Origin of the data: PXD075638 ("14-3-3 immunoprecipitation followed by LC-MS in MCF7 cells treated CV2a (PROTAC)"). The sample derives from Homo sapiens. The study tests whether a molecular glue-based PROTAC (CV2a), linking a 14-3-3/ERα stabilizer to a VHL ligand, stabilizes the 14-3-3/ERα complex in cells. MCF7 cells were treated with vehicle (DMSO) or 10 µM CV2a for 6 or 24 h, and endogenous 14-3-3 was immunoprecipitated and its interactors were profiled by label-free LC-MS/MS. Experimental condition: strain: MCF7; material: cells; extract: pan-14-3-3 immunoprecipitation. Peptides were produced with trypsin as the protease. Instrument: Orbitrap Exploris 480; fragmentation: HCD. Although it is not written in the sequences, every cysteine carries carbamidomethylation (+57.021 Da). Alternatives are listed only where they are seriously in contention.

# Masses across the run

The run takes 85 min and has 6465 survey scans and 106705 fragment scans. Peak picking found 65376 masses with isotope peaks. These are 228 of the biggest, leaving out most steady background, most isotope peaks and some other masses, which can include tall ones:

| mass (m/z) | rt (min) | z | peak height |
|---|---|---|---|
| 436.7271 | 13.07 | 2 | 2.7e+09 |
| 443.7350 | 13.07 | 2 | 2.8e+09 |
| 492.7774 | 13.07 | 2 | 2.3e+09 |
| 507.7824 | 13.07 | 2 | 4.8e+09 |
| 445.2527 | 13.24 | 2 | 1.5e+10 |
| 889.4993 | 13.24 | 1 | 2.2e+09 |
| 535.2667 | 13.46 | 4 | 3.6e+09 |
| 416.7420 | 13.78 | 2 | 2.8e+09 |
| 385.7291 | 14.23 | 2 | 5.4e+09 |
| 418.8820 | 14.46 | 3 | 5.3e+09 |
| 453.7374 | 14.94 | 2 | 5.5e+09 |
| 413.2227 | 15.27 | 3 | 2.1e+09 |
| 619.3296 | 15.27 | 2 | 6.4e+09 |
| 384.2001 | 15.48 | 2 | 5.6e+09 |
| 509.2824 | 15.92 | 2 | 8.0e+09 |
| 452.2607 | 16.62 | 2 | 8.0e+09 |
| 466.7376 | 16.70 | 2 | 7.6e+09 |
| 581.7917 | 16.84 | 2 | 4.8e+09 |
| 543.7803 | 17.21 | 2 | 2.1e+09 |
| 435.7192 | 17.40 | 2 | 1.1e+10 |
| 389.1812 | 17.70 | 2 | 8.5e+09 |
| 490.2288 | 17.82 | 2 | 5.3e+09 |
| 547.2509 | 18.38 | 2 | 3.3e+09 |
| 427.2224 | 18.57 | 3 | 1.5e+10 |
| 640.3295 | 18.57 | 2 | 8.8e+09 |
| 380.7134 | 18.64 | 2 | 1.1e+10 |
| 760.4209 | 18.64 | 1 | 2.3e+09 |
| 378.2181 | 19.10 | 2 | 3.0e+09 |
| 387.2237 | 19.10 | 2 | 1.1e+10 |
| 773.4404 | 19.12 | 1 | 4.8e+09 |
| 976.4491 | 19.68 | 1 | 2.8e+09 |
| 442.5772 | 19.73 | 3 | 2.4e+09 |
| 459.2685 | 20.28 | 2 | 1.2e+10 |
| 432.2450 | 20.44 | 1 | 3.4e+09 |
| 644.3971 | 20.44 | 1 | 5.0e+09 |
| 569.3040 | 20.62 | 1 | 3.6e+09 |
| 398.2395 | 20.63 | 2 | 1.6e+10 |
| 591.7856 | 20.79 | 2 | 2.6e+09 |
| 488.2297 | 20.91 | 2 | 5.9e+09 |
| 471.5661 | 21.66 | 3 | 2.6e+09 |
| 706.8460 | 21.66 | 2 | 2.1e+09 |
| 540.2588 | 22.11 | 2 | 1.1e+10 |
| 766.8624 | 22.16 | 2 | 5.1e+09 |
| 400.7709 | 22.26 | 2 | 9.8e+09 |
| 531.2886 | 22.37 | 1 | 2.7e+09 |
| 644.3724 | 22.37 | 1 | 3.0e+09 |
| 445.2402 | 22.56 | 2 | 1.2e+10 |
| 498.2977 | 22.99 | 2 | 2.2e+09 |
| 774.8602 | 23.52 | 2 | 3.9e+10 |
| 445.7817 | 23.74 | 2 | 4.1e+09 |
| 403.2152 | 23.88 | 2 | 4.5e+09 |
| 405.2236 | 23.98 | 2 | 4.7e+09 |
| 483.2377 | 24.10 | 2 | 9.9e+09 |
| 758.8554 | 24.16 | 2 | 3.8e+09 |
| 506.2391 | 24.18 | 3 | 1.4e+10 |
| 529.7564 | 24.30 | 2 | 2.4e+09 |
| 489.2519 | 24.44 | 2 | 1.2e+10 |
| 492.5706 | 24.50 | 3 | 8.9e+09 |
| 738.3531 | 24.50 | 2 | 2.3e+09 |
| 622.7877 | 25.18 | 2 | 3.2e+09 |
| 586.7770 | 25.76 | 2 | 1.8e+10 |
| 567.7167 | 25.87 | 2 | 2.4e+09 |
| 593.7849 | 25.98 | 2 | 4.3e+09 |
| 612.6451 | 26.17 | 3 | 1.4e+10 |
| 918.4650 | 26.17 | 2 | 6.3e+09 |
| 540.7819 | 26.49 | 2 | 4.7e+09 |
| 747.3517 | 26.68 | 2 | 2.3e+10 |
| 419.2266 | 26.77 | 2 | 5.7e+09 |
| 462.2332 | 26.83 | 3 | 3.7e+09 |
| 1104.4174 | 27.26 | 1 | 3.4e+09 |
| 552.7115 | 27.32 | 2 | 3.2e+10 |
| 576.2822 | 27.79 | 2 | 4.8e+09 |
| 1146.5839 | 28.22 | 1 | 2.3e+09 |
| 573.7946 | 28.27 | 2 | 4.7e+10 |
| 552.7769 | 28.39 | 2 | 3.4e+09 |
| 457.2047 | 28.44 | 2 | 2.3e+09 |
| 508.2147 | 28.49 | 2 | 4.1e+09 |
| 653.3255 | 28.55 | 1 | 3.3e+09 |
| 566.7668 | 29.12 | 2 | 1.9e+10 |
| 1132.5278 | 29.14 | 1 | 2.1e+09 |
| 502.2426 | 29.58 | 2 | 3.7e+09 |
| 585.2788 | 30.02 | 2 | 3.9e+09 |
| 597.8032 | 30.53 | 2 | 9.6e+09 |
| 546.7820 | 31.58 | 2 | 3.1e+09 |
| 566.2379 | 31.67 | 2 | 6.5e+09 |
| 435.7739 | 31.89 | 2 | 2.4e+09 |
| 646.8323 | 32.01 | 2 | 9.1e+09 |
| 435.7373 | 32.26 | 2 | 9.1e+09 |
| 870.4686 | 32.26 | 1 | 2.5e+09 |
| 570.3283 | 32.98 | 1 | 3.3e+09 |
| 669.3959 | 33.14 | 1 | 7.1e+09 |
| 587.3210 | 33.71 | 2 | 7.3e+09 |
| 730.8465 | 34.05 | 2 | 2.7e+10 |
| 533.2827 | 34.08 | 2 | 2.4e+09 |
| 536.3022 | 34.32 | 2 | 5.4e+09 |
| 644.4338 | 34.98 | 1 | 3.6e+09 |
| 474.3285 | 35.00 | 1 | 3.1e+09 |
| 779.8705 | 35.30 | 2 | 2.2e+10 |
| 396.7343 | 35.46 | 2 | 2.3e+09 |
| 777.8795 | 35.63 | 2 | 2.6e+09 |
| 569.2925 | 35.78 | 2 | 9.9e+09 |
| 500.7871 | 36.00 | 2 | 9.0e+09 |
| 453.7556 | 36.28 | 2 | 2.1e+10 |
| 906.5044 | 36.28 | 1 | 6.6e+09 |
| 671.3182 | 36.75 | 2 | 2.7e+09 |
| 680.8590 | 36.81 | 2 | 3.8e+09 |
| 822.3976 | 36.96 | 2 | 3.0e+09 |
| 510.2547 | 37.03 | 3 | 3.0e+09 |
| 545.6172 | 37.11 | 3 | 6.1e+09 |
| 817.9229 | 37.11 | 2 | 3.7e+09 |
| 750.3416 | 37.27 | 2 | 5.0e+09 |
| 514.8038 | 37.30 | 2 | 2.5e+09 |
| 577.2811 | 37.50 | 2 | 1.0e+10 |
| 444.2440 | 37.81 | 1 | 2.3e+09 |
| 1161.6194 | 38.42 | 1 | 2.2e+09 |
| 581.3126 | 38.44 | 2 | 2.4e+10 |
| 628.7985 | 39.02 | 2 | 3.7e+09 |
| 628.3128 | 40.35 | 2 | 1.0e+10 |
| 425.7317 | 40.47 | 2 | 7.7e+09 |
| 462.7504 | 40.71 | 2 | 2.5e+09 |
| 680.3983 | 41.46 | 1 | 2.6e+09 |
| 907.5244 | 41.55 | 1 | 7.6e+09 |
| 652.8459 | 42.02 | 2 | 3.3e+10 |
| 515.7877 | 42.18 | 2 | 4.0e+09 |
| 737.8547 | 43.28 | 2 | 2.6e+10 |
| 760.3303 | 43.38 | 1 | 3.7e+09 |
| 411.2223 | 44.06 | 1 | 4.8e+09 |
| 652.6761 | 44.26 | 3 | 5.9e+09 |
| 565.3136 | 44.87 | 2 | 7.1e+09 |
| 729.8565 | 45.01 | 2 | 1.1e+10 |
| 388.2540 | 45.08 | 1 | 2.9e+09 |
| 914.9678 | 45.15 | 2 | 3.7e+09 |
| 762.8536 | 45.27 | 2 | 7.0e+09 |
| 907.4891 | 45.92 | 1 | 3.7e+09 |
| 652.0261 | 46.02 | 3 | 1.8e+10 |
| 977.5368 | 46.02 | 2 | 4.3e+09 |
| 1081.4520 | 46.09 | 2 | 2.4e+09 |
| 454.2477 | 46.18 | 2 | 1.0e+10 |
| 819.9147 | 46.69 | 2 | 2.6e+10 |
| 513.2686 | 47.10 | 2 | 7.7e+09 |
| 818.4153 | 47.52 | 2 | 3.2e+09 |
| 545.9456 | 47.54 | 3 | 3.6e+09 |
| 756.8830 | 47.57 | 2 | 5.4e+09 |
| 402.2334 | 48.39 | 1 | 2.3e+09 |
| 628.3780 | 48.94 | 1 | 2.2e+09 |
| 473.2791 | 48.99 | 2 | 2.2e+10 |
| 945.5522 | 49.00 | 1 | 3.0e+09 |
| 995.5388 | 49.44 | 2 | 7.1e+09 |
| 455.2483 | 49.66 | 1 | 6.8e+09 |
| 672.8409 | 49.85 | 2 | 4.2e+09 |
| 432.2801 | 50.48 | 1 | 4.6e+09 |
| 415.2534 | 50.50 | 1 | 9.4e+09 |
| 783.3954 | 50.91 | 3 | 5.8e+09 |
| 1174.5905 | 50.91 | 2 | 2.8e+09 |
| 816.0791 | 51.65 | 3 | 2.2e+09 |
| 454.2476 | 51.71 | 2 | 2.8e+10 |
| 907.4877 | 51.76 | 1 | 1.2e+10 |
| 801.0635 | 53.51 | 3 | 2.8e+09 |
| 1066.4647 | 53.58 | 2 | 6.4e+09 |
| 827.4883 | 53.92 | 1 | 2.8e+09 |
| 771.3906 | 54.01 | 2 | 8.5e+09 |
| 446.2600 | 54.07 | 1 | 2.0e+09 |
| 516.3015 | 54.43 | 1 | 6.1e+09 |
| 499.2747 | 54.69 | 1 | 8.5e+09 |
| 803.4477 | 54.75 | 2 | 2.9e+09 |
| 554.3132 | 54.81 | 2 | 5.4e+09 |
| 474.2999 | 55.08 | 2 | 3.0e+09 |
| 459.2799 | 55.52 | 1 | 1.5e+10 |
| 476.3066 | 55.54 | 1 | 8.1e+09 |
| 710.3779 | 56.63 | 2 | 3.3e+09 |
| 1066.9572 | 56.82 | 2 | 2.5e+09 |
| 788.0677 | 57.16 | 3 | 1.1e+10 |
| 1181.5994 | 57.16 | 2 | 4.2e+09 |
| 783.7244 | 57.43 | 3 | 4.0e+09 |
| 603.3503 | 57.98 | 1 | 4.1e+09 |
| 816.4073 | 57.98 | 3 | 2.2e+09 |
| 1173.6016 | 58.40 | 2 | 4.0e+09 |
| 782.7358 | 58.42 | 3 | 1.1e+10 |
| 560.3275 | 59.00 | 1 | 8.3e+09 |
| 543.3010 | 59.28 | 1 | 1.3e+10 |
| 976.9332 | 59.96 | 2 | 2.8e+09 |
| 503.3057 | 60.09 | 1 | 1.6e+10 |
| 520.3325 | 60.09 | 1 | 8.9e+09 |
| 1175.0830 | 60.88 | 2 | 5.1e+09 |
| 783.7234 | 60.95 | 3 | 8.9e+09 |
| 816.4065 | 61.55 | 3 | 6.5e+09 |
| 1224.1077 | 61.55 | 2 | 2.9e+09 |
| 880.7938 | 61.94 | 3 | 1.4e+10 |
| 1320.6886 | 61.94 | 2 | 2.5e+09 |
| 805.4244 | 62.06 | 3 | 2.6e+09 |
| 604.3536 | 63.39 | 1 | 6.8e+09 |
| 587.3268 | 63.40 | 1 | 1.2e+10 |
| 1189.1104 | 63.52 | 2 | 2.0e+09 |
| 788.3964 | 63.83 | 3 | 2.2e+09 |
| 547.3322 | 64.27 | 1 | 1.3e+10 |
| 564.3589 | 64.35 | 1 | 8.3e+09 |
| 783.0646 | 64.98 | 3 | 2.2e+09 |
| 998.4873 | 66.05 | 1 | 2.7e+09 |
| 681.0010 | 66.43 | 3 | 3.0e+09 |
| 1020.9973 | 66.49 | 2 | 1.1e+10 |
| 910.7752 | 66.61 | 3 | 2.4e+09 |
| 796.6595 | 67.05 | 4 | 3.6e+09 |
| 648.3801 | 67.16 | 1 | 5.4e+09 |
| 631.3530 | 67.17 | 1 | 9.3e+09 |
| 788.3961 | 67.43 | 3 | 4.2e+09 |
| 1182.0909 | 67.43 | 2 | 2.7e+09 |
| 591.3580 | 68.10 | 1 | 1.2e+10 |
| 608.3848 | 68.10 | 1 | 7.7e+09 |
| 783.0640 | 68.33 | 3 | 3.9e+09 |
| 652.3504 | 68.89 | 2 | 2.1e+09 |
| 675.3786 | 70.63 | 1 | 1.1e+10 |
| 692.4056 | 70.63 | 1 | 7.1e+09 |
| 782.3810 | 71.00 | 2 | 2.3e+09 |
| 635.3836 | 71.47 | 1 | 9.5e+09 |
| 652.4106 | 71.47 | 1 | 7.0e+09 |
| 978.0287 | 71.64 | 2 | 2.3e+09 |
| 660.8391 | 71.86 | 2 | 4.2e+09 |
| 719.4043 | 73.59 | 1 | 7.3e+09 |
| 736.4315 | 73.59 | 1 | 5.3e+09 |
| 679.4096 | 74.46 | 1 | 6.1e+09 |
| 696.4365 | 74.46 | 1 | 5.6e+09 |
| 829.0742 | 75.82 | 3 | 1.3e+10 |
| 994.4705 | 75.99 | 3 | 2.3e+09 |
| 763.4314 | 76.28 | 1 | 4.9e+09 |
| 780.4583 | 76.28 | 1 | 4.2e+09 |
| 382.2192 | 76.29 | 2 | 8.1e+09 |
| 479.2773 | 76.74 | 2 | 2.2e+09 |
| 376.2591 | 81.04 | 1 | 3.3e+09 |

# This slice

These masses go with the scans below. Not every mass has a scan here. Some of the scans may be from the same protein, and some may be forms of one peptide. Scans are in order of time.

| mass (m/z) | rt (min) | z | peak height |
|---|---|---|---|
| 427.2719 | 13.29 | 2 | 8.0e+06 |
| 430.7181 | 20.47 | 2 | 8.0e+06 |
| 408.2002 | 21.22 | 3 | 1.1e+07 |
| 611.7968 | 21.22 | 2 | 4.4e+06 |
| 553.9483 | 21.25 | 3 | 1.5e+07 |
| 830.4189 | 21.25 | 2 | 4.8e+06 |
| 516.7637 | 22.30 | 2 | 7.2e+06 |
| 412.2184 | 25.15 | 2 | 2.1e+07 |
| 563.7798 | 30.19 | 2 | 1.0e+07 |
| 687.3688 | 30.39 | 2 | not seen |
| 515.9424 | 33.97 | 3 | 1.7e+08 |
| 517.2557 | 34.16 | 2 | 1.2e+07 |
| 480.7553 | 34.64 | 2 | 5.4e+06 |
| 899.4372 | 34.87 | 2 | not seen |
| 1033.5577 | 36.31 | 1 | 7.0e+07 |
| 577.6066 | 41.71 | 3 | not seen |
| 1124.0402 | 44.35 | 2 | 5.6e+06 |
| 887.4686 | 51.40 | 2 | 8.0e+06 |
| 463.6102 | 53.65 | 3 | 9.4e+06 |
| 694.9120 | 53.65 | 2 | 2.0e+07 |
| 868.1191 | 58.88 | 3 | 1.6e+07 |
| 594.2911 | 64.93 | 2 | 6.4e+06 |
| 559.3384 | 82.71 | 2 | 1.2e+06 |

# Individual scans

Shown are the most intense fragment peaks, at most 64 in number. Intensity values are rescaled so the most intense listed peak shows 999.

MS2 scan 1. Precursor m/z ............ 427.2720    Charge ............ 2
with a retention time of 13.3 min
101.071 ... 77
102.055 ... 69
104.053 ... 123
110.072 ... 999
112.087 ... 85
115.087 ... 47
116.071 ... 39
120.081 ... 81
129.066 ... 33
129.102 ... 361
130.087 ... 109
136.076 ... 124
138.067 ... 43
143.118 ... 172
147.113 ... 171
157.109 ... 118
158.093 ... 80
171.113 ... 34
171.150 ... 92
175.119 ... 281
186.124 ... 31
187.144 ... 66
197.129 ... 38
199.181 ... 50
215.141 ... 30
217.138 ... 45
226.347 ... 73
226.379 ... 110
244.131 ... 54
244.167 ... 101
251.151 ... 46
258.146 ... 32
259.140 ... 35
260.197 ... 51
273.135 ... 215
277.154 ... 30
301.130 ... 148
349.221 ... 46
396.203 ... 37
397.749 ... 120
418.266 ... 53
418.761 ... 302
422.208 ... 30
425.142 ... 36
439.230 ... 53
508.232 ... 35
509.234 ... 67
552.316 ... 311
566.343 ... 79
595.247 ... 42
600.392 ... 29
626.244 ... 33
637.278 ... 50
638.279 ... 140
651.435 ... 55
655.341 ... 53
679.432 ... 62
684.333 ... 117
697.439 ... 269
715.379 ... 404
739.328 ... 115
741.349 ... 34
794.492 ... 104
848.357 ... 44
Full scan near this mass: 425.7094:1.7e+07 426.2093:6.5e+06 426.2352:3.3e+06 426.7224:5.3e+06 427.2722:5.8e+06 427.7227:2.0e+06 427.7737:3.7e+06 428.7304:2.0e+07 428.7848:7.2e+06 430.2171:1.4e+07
Fragment ions: 418.761 (precursor-NH3^2) | 175.119 (y1) | 697.439 (y6) | 157.109 (y1-H2O) | 112.087 (imm. R-NH3) | 158.093 (y1-NH3) | 566.343 (b5) | 101.071 (imm. Q) | 679.432 (b6) | 651.435 (a6) | 418.266 (precursor-H2O^2) | 349.221 (y6^2) | 600.392 (y5)
Suggested sequence: RPLAQLR (high, 95%)

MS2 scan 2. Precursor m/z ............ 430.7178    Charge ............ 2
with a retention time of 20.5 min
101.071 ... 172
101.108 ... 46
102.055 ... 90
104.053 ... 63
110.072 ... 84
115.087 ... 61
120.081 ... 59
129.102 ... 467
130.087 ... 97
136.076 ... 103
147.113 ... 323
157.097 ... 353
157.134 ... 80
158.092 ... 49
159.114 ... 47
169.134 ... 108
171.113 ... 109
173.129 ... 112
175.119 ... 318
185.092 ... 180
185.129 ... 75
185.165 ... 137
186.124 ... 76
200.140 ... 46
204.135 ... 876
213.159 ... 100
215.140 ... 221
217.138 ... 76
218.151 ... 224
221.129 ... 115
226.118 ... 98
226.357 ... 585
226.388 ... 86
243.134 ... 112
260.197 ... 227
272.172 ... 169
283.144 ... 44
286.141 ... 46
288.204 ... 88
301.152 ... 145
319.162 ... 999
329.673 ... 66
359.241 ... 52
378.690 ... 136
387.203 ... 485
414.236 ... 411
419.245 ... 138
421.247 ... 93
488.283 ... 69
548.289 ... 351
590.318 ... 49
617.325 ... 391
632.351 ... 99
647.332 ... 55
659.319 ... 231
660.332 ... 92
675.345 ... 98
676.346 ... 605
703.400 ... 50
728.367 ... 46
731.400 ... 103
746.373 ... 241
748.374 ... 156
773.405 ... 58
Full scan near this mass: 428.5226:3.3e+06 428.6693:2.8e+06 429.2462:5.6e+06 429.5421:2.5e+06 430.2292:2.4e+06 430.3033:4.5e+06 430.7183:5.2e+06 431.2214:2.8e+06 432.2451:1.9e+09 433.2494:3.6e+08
Fragment ions: 676.346 (y5) | 387.203 (y6^2) | 157.097 (a2) | 548.289 (y4) | 175.119 (y1) | 659.319 (y5-NH3) | 185.092 (b2) | 101.071 (imm. Q) | 419.245 (y3) | 378.690 (y6-NH3^2) | 102.055 (imm. E) | 288.204 (y2) | 329.673 (y5-H2O^2) | 104.053 (imm. M) | 773.405 (y6) | 158.092 (y1-NH3)
Suggested sequence: SPQEMLR (very high, 99%)

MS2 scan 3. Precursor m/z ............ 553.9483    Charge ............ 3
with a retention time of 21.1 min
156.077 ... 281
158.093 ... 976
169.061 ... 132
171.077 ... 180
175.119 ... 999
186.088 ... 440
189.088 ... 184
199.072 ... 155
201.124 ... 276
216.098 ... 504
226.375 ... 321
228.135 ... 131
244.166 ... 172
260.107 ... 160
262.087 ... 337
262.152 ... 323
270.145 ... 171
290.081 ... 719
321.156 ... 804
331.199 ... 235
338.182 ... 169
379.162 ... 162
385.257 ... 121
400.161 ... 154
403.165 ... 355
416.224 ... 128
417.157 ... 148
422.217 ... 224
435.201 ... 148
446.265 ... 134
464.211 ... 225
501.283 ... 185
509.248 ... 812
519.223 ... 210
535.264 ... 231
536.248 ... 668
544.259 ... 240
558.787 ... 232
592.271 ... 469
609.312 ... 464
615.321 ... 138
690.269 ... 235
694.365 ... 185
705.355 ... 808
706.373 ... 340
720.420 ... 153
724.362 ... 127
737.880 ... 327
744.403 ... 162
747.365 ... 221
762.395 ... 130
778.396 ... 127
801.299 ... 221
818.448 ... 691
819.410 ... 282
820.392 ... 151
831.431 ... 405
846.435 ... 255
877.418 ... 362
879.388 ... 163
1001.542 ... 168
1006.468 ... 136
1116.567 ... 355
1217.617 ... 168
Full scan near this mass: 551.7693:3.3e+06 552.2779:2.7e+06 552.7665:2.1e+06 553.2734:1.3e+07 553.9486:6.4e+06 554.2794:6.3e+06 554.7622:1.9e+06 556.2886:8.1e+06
Fragment ions: 158.093 (a2) | 216.098 (internal-ASG) | 609.312 (y11^2) | 186.088 (b2) | 831.431 (y7) | 1116.567 (y10) | 737.880 (y14^2) | 558.787 (y10^2) | 694.365 (y13^2) | 244.166 (y2) | 1001.542 (y9) | 1217.617 (y11) | 744.403 (y6) | 169.061 (b2-NH3) | 416.224 (y7^2)
Suggested sequence: NASGLTN[Deamidated]GLSSQERPK (very high, 99%)

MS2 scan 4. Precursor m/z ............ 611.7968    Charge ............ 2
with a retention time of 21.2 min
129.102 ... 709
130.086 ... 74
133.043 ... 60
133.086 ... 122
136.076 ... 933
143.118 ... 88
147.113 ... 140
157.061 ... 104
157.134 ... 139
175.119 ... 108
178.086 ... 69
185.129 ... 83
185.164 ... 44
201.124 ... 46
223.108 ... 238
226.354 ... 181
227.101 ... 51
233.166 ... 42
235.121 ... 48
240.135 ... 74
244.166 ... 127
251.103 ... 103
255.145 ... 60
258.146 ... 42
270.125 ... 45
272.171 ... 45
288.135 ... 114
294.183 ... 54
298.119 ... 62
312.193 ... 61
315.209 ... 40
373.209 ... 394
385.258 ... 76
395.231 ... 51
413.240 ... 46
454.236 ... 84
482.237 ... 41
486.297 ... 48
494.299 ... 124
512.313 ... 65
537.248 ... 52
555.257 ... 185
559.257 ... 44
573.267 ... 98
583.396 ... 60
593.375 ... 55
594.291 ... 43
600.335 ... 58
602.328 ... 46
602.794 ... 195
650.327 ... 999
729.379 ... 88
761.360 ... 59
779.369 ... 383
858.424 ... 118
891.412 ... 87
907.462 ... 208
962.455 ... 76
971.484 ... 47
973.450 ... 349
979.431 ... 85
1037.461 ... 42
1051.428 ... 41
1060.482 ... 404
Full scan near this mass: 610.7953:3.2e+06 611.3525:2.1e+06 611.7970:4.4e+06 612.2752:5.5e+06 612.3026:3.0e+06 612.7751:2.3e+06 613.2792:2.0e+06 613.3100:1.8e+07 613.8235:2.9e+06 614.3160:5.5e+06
Fragment ions: 650.327 (y6) | 136.076 (imm. Y) | 779.369 (y7) | 973.450 (b8-H2O) | 907.462 (y8) | 602.794 (precursor-H2O^2) | 555.257 (b4-H2O) | 288.135 (a2) | 175.119 (y1) | 573.267 (b4) | 454.236 (y8^2) | 240.135 (internal-KE-H2O) | 298.119 (b2-H2O) | 761.360 (y7-H2O) | 227.101 (internal-EP) | 258.146 (internal-KE) | 482.237 (y4)
Suggested sequence: EWKEPASYGR (very high, 99%)
Further peaks fit a co-eluting peptide: YSDEENLPEK, charge 2, m/z 612.28; its peaks: 147.113 (y1) | 251.103 (b2) | 373.209 (y3) | 600.335 (y5) | 729.379 (y6) | 858.424 (y7) | 1060.482 (y9)

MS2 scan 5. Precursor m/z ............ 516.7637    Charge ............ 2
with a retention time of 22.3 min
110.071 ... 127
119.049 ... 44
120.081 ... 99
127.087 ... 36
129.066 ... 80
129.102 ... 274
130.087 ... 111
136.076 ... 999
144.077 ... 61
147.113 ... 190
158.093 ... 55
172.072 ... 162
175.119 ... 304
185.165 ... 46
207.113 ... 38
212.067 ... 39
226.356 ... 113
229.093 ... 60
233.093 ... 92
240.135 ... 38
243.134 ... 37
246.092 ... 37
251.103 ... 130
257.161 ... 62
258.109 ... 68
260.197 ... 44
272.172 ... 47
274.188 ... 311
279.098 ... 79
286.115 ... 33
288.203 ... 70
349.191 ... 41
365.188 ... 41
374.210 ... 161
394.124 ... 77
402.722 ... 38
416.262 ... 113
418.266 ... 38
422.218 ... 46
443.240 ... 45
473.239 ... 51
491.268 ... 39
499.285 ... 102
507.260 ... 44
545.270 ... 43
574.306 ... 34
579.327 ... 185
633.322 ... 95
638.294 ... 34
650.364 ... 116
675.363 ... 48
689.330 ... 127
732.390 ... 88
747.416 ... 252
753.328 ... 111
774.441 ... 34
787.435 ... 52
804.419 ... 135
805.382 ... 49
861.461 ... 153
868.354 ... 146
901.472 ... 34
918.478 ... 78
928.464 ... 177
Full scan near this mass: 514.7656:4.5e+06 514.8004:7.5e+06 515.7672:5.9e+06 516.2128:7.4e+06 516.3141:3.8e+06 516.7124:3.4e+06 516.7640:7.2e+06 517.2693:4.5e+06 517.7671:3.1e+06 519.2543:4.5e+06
Fragment ions: 136.076 (imm. Y) | 175.119 (y1) | 747.416 (y6) | 579.327 (y4) | 172.072 (b2) | 374.210 (y6^2) | 861.461 (y8) | 650.364 (y5) | 416.262 (y3) | 918.478 (y9) | 288.203 (y2) | 144.077 (a2) | 229.093 (b3) | 158.093 (y1-NH3) | 212.067 (b3-NH3) | 402.722 (y7^2) | 286.115 (b4)
Suggested sequence: NGGGPAYQLR (very high, 99%)

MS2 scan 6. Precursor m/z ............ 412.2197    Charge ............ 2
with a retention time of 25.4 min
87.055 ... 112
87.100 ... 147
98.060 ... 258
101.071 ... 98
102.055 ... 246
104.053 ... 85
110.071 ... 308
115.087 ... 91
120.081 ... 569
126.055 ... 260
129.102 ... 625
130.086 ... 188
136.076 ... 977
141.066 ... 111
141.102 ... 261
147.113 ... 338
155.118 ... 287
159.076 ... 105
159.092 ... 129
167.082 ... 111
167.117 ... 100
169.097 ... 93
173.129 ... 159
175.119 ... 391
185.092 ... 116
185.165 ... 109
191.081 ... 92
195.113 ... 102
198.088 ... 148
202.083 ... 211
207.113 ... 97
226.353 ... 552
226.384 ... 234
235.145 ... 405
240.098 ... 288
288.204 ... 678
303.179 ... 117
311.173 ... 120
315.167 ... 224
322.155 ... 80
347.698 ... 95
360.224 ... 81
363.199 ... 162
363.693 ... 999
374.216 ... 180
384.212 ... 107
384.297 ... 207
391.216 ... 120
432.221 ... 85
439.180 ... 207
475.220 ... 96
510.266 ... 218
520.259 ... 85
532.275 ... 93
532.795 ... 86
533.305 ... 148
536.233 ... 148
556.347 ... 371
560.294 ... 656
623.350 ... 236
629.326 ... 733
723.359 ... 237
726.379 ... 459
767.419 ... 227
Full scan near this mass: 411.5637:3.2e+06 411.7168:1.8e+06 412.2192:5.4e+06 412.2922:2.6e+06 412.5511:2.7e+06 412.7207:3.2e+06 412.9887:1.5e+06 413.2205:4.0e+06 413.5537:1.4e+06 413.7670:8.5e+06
Fragment ions: 363.693 (y6^2) | 629.326 (y5) | 288.204 (y2) | 726.379 (y6) | 175.119 (y1) | 102.055 (imm. E) | 315.167 (y5^2) | 439.180 (internal-PPED) | 536.233 (b5) | 195.113 (b2) | 167.117 (a2) | 532.275 (y4)
Suggested sequence: PPPEDLR (high, 95%)

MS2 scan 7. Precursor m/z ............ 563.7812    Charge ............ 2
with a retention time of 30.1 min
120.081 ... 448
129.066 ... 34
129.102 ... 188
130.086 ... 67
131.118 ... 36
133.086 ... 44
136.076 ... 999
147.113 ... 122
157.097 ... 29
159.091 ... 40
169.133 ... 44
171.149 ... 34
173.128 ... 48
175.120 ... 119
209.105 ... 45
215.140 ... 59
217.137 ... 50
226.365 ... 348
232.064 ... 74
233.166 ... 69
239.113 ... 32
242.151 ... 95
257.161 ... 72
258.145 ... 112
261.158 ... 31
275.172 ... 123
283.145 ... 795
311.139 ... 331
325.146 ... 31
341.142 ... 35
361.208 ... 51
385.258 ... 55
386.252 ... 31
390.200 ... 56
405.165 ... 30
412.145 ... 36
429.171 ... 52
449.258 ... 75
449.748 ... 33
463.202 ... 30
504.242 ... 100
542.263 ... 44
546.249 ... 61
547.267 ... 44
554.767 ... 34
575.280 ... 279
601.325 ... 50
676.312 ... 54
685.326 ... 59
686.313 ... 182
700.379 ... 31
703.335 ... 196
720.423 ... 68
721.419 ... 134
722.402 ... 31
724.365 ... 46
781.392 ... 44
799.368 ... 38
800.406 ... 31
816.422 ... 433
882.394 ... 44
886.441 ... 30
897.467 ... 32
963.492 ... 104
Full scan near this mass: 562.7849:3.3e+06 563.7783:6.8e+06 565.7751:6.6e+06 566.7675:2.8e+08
Fragment ions: 136.076 (imm. Y) | 283.145 (a2) | 120.081 (imm. F) | 816.422 (y7) | 311.139 (b2) | 575.280 (y5) | 703.335 (y6) | 129.102 (y1-H2O) | 686.313 (y6-NH3) | 275.172 (y2) | 147.113 (y1) | 258.145 (y2-NH3) | 963.492 (y8) | 504.242 (y4) | 242.151 (internal-LQ) | 257.161 (y2-H2O) | 233.166 (internal-FL-CO) | 130.086 (y1-NH3) | 685.326 (y6-H2O) | 390.200 (y3) | 429.171 (internal-QAND) | 261.158 (internal-FL)
Suggested sequence: YFLQANDQK (very high, 99%)

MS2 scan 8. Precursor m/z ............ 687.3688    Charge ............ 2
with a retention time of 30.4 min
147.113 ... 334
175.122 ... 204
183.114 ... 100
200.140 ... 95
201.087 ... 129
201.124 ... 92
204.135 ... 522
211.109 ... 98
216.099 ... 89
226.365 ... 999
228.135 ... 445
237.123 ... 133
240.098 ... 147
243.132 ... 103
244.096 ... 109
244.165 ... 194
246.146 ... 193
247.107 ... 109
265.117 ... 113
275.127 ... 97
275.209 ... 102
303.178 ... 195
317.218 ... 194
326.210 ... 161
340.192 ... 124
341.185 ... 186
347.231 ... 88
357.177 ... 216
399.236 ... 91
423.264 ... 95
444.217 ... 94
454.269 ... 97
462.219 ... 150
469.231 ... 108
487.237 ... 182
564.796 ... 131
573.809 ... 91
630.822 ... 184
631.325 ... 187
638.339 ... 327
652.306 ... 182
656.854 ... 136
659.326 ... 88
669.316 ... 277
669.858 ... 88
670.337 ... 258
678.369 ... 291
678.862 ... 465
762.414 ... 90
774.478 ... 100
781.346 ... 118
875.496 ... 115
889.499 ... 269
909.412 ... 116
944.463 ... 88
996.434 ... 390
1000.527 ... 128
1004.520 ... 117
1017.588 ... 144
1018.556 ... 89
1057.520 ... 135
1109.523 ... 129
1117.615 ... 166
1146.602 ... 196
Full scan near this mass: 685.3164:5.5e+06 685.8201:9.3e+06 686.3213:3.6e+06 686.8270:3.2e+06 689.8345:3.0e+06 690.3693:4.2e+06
Fragment ions: 204.135 (y2) | 678.862 (precursor-NH3^2) | 228.135 (b2) | 147.113 (y1) | 678.369 (precursor-H2O^2) | 889.499 (y8) | 357.177 (b3) | 1146.602 (y10) | 317.218 (y3) | 631.325 (y11^2 iso1) | 630.822 (y11^2) | 1057.520 (b9) | 564.796 (y10-H2O^2) | 1000.527 (y9-NH3) | 774.478 (y7) | 211.109 (b2-NH3) | 200.140 (a2) | 573.809 (y10^2)
Suggested sequence: LNEQDTDKLLGK (very high, 99%)

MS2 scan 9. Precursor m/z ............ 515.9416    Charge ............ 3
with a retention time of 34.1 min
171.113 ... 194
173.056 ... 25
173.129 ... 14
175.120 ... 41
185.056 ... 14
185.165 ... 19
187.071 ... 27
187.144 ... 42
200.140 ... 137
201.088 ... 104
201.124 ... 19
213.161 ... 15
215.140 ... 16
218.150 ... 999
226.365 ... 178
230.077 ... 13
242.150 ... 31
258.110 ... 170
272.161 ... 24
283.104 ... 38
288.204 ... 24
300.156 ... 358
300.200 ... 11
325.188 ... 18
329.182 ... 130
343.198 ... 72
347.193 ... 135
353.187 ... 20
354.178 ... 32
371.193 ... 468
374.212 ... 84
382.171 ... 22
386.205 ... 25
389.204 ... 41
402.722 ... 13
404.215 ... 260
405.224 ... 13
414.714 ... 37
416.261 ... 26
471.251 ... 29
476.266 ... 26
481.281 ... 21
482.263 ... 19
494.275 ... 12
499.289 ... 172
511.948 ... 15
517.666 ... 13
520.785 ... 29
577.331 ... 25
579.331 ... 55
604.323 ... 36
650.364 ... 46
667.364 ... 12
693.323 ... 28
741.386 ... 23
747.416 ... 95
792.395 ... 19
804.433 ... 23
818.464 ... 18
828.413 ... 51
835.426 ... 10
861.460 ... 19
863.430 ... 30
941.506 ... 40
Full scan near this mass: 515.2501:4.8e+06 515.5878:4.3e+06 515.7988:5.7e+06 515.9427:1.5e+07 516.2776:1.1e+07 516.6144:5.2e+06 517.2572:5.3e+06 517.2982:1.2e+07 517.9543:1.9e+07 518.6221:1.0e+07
Fragment ions: 747.416 (y6) | 374.212 (y6^2) | 579.331 (y4) | 650.364 (y5) | 175.120 (y1) | 416.261 (y3) | 288.204 (y2) | 804.433 (y7) | 861.460 (y8) | 402.722 (y7^2)
Suggested sequence: HAFRNGGGPAYQLR isolated at M+2 (high, 85%) / HAFRN[Deamidated]GGGPAYQLR isolated at M+1 (very low, 5%)
The 1 Da shift has two readings: isotope or deamidation.

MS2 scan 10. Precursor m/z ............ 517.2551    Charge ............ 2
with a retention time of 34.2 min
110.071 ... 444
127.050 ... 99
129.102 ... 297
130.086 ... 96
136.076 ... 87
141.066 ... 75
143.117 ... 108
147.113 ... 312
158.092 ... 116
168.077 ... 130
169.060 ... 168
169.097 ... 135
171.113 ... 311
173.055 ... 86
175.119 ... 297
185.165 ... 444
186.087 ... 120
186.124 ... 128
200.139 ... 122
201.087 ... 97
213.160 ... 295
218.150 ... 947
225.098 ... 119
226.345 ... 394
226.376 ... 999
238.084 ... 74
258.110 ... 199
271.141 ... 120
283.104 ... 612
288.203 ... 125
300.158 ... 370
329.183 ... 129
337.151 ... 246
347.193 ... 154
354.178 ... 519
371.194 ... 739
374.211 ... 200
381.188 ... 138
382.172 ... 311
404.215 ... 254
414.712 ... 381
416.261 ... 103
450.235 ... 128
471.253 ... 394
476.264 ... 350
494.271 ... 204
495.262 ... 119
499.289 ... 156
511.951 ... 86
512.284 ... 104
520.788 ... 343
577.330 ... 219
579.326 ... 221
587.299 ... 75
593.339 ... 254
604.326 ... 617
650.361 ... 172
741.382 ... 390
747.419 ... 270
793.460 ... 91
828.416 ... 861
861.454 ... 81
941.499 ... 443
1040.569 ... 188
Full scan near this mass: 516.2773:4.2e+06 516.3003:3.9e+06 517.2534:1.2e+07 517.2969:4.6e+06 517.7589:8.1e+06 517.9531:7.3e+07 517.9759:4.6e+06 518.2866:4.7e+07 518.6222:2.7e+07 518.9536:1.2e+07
Compared with scan 5, this peptide measures about 0.98 Da heavier. Recurring here: that scan's y1, y2, y3, y4, y5, y6, y6^2 and y8. Shifted by that mass: scan 5's b2 to 173.055.
Fragment ions: 175.119 (y1) | 747.419 (y6) | 579.326 (y4) | 374.211 (y6^2) | 650.361 (y5) | 288.203 (y2) | 158.092 (y1-NH3) | 416.261 (y3) | 136.076 (imm. Y) | 173.055 (b2) | 861.454 (y8)
Suggested sequence: N[Deamidated]GGGPAYQLR (high, 90%)

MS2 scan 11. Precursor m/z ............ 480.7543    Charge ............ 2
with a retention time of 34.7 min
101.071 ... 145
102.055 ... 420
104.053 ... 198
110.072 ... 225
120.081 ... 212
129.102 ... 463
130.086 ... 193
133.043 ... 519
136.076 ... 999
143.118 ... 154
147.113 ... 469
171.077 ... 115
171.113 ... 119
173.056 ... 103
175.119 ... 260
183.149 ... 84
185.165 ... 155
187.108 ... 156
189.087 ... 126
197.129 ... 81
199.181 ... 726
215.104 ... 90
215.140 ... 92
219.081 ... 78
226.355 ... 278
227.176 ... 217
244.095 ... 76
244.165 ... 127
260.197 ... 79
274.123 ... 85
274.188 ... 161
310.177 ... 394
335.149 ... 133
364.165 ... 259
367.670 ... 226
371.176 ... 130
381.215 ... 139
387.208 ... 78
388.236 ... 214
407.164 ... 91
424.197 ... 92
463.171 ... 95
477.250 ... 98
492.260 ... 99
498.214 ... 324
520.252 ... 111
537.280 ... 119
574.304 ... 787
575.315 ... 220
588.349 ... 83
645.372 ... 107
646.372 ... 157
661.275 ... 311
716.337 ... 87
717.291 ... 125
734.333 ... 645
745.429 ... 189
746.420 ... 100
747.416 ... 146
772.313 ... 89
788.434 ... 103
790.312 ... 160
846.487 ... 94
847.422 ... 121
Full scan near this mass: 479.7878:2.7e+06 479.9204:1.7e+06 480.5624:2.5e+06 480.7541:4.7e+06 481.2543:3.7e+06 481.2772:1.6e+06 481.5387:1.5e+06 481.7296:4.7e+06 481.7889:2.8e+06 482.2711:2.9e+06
Fragment ions: 574.304 (y5) | 199.181 (a2) | 734.333 (y6) | 133.043 (imm. C(cam)) | 147.113 (y1) | 129.102 (y1-H2O) | 364.165 (y3) | 367.670 (y6^2) | 227.176 (b2) | 130.086 (y1-NH3) | 187.108 (y2-NH3) | 371.176 (internal-LCP) | 847.422 (y7) | 477.250 (y4) | 387.208 (b3)
Suggested sequence: LLCPLCGK (very high, 99%)

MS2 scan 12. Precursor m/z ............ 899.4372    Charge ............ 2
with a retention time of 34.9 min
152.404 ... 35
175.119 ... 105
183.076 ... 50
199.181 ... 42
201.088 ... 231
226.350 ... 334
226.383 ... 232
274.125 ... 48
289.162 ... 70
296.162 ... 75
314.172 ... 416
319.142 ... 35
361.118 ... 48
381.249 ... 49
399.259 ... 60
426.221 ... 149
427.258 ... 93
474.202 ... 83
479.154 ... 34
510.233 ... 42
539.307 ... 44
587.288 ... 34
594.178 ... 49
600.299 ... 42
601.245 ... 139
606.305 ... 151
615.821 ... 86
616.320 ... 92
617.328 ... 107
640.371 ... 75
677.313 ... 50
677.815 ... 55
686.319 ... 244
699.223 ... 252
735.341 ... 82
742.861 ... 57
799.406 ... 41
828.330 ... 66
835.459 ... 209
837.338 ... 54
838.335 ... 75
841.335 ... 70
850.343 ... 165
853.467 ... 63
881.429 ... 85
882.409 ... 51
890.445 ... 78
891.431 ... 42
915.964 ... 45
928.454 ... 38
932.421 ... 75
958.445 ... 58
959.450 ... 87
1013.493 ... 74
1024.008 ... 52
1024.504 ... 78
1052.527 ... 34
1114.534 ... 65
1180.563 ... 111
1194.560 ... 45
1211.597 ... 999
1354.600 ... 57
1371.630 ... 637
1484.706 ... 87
Fragment ions: 1211.597 (y10) | 1371.630 (y11) | 314.172 (b3) | 686.319 (y11^2) | 201.088 (b2) | 835.459 (y7-H2O) | 606.305 (y10^2) | 426.221 (y3) | 175.119 (y1) | 427.258 (b4) | 1484.706 (y12) | 890.445 (precursor-H2O^2) | 296.162 (b3-H2O) | 1013.493 (y8) | 289.162 (y2) | 1114.534 (y9) | 853.467 (y7) | 399.259 (a4) | 742.861 (y12^2) | 1354.600 (y11-NH3) | 677.815 (y11-H2O^2 iso1) | 677.313 (y11-H2O^2) | 183.076 (b2-H2O) | 274.125 (internal-IC) | 1194.560 (y10-NH3) | 539.307 (y4) | 799.406 (y13^2) | 587.288 (b5)
Suggested sequence: EALICPTCNVTIHNR (very high, 99%)

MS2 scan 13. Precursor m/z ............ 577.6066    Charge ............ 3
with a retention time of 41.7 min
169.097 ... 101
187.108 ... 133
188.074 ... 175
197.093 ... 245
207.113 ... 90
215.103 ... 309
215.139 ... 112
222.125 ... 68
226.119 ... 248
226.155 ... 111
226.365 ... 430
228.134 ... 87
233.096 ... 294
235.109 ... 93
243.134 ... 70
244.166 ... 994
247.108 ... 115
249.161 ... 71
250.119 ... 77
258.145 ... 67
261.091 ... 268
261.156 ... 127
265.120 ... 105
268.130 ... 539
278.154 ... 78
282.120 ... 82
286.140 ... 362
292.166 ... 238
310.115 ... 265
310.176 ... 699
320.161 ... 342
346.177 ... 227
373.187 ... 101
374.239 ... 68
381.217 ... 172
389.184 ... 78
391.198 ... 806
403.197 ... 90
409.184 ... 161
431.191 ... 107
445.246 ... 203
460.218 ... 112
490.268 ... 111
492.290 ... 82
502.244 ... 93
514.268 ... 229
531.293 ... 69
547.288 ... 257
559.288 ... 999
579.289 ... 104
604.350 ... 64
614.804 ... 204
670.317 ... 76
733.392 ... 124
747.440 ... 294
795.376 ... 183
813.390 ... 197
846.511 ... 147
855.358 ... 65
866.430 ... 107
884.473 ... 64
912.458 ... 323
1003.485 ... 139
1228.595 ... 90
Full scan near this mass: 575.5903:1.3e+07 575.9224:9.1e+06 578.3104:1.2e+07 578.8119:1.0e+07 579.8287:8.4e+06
Fragment ions: 233.096 (a2) | 261.091 (b2) | 346.177 (a3) | 614.804 (y10^2) | 1003.485 (y8) | 261.156 (y2) | 866.430 (y7) | 502.244 (y8^2) | 1228.595 (y10) | 670.317 (y11-H2O^2) | 374.239 (y3)
Suggested sequence: MELEPQHYDVDINK (high, 90%)

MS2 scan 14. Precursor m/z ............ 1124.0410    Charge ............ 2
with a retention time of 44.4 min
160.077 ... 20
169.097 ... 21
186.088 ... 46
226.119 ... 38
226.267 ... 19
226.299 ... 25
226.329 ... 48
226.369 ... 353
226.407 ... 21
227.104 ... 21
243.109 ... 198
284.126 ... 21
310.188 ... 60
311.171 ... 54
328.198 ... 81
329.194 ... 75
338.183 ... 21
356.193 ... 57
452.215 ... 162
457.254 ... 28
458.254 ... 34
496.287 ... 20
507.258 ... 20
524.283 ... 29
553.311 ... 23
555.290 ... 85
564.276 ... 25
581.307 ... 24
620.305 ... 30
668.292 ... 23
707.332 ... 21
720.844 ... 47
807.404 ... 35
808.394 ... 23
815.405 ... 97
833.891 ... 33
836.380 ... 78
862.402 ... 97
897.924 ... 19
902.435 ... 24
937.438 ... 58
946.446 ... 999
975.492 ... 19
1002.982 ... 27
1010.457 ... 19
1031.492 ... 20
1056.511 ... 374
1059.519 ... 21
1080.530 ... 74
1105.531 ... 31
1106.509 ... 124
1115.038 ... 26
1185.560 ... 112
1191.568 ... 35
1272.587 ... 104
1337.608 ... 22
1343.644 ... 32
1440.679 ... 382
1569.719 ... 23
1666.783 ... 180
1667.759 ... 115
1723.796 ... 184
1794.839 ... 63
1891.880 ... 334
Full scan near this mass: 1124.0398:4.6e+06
Fragment ions: 946.446 (y19^2) | 1440.679 (y14) | 1056.511 (y10) | 1891.880 (y19) | 243.109 (b3) | 1723.796 (y17) | 1666.783 (y16) | 452.215 (internal-PAGPE) | 1185.560 (y11) | 1272.587 (y12) | 815.405 (y7) | 862.402 (y17^2) | 555.290 (y5) | 328.198 (a4) | 329.194 (y3) | 1794.839 (y18) | 937.438 (y19-H2O^2) | 356.193 (b4) | 720.844 (y14^2) | 186.088 (b2) | 226.119 (internal-PAG) | 1191.568 (b13) | 807.404 (b9) | 833.891 (y16^2) | 524.283 (b6) | 1002.982 (y20^2) | 1115.038 (precursor-H2O^2) | 564.276 (b7-NH3) | 902.435 (y8) | 581.307 (b7) | 553.311 (a7) | 1569.719 (y15) | 227.104 (internal-PE) | 284.126 (internal-GPE) | 169.097 (internal-PA) | 338.183 (b4-H2O) | 507.258 (b6-NH3) | 1031.492 (y21^2) | 496.287 (a6) | 897.924 (y18^2) | 975.492 (b11)
Suggested sequence: ANGLPAGPEPASEPGSPYPEGPR (very high, 99%)

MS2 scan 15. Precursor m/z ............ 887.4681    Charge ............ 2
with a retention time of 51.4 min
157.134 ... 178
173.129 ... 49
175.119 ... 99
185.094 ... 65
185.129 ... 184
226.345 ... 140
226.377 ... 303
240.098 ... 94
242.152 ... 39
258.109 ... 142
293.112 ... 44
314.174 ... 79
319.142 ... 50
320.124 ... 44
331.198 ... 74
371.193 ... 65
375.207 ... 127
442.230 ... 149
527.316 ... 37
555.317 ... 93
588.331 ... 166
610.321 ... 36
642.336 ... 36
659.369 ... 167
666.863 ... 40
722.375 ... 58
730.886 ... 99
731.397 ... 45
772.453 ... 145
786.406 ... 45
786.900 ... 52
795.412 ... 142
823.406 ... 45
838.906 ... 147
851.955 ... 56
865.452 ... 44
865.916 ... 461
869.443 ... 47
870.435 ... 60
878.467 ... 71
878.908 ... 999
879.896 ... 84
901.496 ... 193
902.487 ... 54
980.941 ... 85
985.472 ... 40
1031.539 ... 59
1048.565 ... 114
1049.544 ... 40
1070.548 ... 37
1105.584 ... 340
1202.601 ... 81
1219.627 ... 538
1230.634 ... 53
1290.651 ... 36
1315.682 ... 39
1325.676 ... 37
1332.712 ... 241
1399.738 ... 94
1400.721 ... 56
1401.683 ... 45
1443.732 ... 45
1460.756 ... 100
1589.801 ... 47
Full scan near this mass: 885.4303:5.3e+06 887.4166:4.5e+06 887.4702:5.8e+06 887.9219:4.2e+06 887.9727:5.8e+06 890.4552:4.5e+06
Fragment ions: 1219.627 (y11) | 1105.584 (y10) | 1332.712 (y12) | 901.496 (y8) | 185.129 (b2) | 157.134 (a2) | 659.369 (y6) | 588.331 (y5) | 442.230 (b4) | 772.453 (y7) | 795.412 (y14^2) | 258.109 (internal-EQ) | 375.207 (y3) | 1048.565 (y9) | 1460.756 (y13) | 730.886 (y13^2) | 1399.738 (b13) | 240.098 (internal-EQ-H2O) | 555.317 (b5) | 1202.601 (y11-NH3) | 314.174 (b3) | 878.467 (precursor-H2O^2) | 371.193 (internal-LEQ) | 1031.539 (y9-NH3) | 722.375 (y13-NH3^2) | 851.955 (y15^2) | 786.900 (y14-NH3^2) | 319.142 (internal-NGF) | 1589.801 (y14) | 1443.732 (y13-NH3) | 786.406 (y14-H2O^2) | 666.863 (y12^2) | 985.472 (b9-NH3) | 242.152 (internal-QL) | 1315.682 (y12-NH3) | 642.336 (y6-NH3) | 610.321 (y11^2)
Suggested sequence: ALEQLNGFELAGRPMK (very high, 99%)

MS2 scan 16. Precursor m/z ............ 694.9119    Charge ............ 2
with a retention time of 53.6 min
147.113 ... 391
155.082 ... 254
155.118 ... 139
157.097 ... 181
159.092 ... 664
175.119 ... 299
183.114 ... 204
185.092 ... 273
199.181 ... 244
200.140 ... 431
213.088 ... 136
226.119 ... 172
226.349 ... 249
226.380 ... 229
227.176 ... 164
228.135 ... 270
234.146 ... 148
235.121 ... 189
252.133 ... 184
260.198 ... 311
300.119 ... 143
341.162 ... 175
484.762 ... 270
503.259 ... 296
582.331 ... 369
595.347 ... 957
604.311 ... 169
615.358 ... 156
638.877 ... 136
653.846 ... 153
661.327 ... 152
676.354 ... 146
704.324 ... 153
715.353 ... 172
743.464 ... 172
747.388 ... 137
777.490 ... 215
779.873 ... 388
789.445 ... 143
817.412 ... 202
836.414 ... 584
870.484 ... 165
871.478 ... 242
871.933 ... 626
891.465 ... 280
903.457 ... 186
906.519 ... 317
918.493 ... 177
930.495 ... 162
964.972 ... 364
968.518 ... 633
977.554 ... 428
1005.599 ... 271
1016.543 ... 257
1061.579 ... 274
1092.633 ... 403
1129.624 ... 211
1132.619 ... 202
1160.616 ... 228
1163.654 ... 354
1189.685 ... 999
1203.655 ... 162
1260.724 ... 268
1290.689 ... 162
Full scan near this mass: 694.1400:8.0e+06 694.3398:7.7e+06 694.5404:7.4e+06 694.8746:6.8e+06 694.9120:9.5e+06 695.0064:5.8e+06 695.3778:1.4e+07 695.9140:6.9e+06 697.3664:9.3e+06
Fragment ions: 1189.685 (y10) | 595.347 (y10^2) | 200.140 (b2) | 1092.633 (y9) | 147.113 (y1) | 260.198 (y2) | 1005.599 (y8) | 1260.724 (y11) | 1016.543 (b9) | 777.490 (y6) | 1129.624 (b10) | 183.114 (b2-NH3) | 903.457 (b8) | 704.324 (internal-PSDLYQ) | 300.119 (internal-PSD)
Suggested sequence: KAPSDLYQIILK (very high, 99%)

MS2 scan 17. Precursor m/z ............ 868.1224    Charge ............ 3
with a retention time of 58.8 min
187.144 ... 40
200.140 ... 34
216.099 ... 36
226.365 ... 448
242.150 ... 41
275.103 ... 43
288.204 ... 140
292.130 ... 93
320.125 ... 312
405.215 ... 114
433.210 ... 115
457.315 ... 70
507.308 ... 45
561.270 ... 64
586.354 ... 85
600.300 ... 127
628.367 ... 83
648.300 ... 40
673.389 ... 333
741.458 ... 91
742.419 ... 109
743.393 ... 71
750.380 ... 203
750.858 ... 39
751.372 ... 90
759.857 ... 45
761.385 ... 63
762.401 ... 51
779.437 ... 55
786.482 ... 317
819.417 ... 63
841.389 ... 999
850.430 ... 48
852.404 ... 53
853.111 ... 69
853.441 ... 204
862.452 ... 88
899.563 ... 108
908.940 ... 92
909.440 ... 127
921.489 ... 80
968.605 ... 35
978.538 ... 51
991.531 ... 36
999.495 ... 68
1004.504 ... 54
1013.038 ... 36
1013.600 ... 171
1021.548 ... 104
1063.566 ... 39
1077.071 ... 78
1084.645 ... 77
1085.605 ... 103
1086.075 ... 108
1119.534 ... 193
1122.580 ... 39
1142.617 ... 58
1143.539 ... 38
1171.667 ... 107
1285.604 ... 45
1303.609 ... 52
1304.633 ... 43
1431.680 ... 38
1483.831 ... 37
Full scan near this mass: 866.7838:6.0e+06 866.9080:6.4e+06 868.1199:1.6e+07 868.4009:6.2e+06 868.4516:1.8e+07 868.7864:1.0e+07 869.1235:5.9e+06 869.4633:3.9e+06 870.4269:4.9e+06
Fragment ions: -
Suggested sequence: no peptide assigned

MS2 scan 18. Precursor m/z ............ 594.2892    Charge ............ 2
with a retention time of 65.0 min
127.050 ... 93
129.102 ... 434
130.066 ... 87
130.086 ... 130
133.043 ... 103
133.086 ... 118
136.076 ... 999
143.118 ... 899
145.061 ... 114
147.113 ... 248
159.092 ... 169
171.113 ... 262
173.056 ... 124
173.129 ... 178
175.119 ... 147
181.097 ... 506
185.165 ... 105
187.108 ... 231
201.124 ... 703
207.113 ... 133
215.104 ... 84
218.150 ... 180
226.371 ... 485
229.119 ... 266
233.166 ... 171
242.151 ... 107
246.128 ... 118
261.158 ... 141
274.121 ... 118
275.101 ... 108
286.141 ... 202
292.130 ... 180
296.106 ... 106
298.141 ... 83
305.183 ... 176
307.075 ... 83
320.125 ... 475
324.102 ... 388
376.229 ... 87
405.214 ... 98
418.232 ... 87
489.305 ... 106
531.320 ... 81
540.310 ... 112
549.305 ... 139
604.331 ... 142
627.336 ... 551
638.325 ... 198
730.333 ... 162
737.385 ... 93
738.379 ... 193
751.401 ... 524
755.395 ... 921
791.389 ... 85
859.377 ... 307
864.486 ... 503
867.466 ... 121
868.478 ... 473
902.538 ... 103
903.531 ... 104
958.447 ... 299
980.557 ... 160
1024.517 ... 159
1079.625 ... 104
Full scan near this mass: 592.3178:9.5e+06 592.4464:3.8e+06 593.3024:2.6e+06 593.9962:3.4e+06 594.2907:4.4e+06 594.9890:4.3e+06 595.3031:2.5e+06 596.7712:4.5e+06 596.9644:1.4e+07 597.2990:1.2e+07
Fragment ions: 136.076 (imm. Y) | 751.401 (y7) | 864.486 (y8) | 129.102 (y1-H2O) | 324.102 (b2) | 147.113 (y1) | 187.108 (y2-NH3) | 305.183 (y3) | 1024.517 (y9) | 604.331 (y6) | 130.086 (y1-NH3) | 489.305 (y5) | 296.106 (a2) | 133.043 (imm. C(cam))
Suggested sequence: YCIFDLATGK (high, 90%)
Further peaks fit a co-eluting peptide: GLDVDSLVIEHIQVNK, charge 3, m/z 593.66; its peaks: 171.113 (b2) | 261.158 (y2) | 286.141 (b3) | 867.466 (y7) | 980.557 (y8) | 1079.625 (y9)

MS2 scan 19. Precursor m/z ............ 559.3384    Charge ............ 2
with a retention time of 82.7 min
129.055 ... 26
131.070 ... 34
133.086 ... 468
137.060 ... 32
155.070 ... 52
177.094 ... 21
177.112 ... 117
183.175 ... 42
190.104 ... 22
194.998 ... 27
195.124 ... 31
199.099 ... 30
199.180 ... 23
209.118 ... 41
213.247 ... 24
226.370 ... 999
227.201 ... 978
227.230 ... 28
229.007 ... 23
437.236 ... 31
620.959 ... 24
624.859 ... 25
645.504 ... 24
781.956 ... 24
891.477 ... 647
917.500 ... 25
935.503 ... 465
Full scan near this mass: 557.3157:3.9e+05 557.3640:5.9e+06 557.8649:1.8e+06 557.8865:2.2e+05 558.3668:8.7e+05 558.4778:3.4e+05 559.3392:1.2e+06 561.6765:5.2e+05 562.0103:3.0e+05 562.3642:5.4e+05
Fragment ions: -
Suggested sequence: none found

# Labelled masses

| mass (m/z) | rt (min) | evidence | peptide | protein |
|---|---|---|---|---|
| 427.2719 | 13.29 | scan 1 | RPLAQLR | NBEAL2 |
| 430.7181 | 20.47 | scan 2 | SPQEMLR | NBEAL2 |
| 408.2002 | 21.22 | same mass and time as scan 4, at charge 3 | EWKEPASYGR | PLEKHA6 |
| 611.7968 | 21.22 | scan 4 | EWKEPASYGR | PLEKHA6 |
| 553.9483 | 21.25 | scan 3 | NASGLTN[Deamidated]GLSSQERPK | PLEKHA6 |
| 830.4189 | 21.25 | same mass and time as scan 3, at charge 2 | NASGLTN[Deamidated]GLSSQERPK | PLEKHA6 |
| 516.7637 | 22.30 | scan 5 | NGGGPAYQLR | PLEKHA6 |
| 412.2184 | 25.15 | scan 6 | PPPEDLR | PLEKHA6 |
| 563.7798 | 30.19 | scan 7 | YFLQANDQK | PLEKHA2 |
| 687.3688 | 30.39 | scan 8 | LNEQDTDKLLGK | PLEKHA6 |
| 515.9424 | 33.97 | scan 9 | HAFRNGGGPAYQLR isolated at M+2 | PLEKHA6 |
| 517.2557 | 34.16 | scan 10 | N[Deamidated]GGGPAYQLR | PLEKHA6 |
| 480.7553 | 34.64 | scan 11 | LLCPLCGK | TRAF4 |
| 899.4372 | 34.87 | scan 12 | EALICPTCNVTIHNR | ARHGEF2 |
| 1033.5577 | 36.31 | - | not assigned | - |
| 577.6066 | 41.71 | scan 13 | MELEPQHYDVDINK | PLEKHA6 |
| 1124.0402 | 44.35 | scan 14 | ANGLPAGPEPASEPGSPYPEGPR | PLEKHA6 |
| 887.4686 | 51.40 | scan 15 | ALEQLNGFELAGRPMK | RBM39 |
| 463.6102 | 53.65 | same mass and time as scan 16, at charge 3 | KAPSDLYQIILK | CAPN1 |
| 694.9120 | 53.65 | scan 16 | KAPSDLYQIILK | CAPN1 |
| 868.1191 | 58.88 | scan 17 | not assigned | - |
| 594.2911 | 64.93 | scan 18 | YCIFDLATGK | UBR5 |
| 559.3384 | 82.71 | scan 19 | not assigned | - |

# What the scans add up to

- Scans 1 and 2: 2 peptides of Neurobeachin-like protein 2 (NBEAL2, Q6ZNJ1). These scans cover residues 1968-1974 and 2054-2060 of its 2754 residues.
- Scans 3, 4, 5, 6, 8, 9, 10, 13 and 14: 8 peptides of Pleckstrin homology domain-containing family A member 6 (PLEKHA6, Q9Y2H5). These scans cover residues 236-258, 329-335, 394-417, 525-536, 792-807 and 903-916 of its 1048 residues.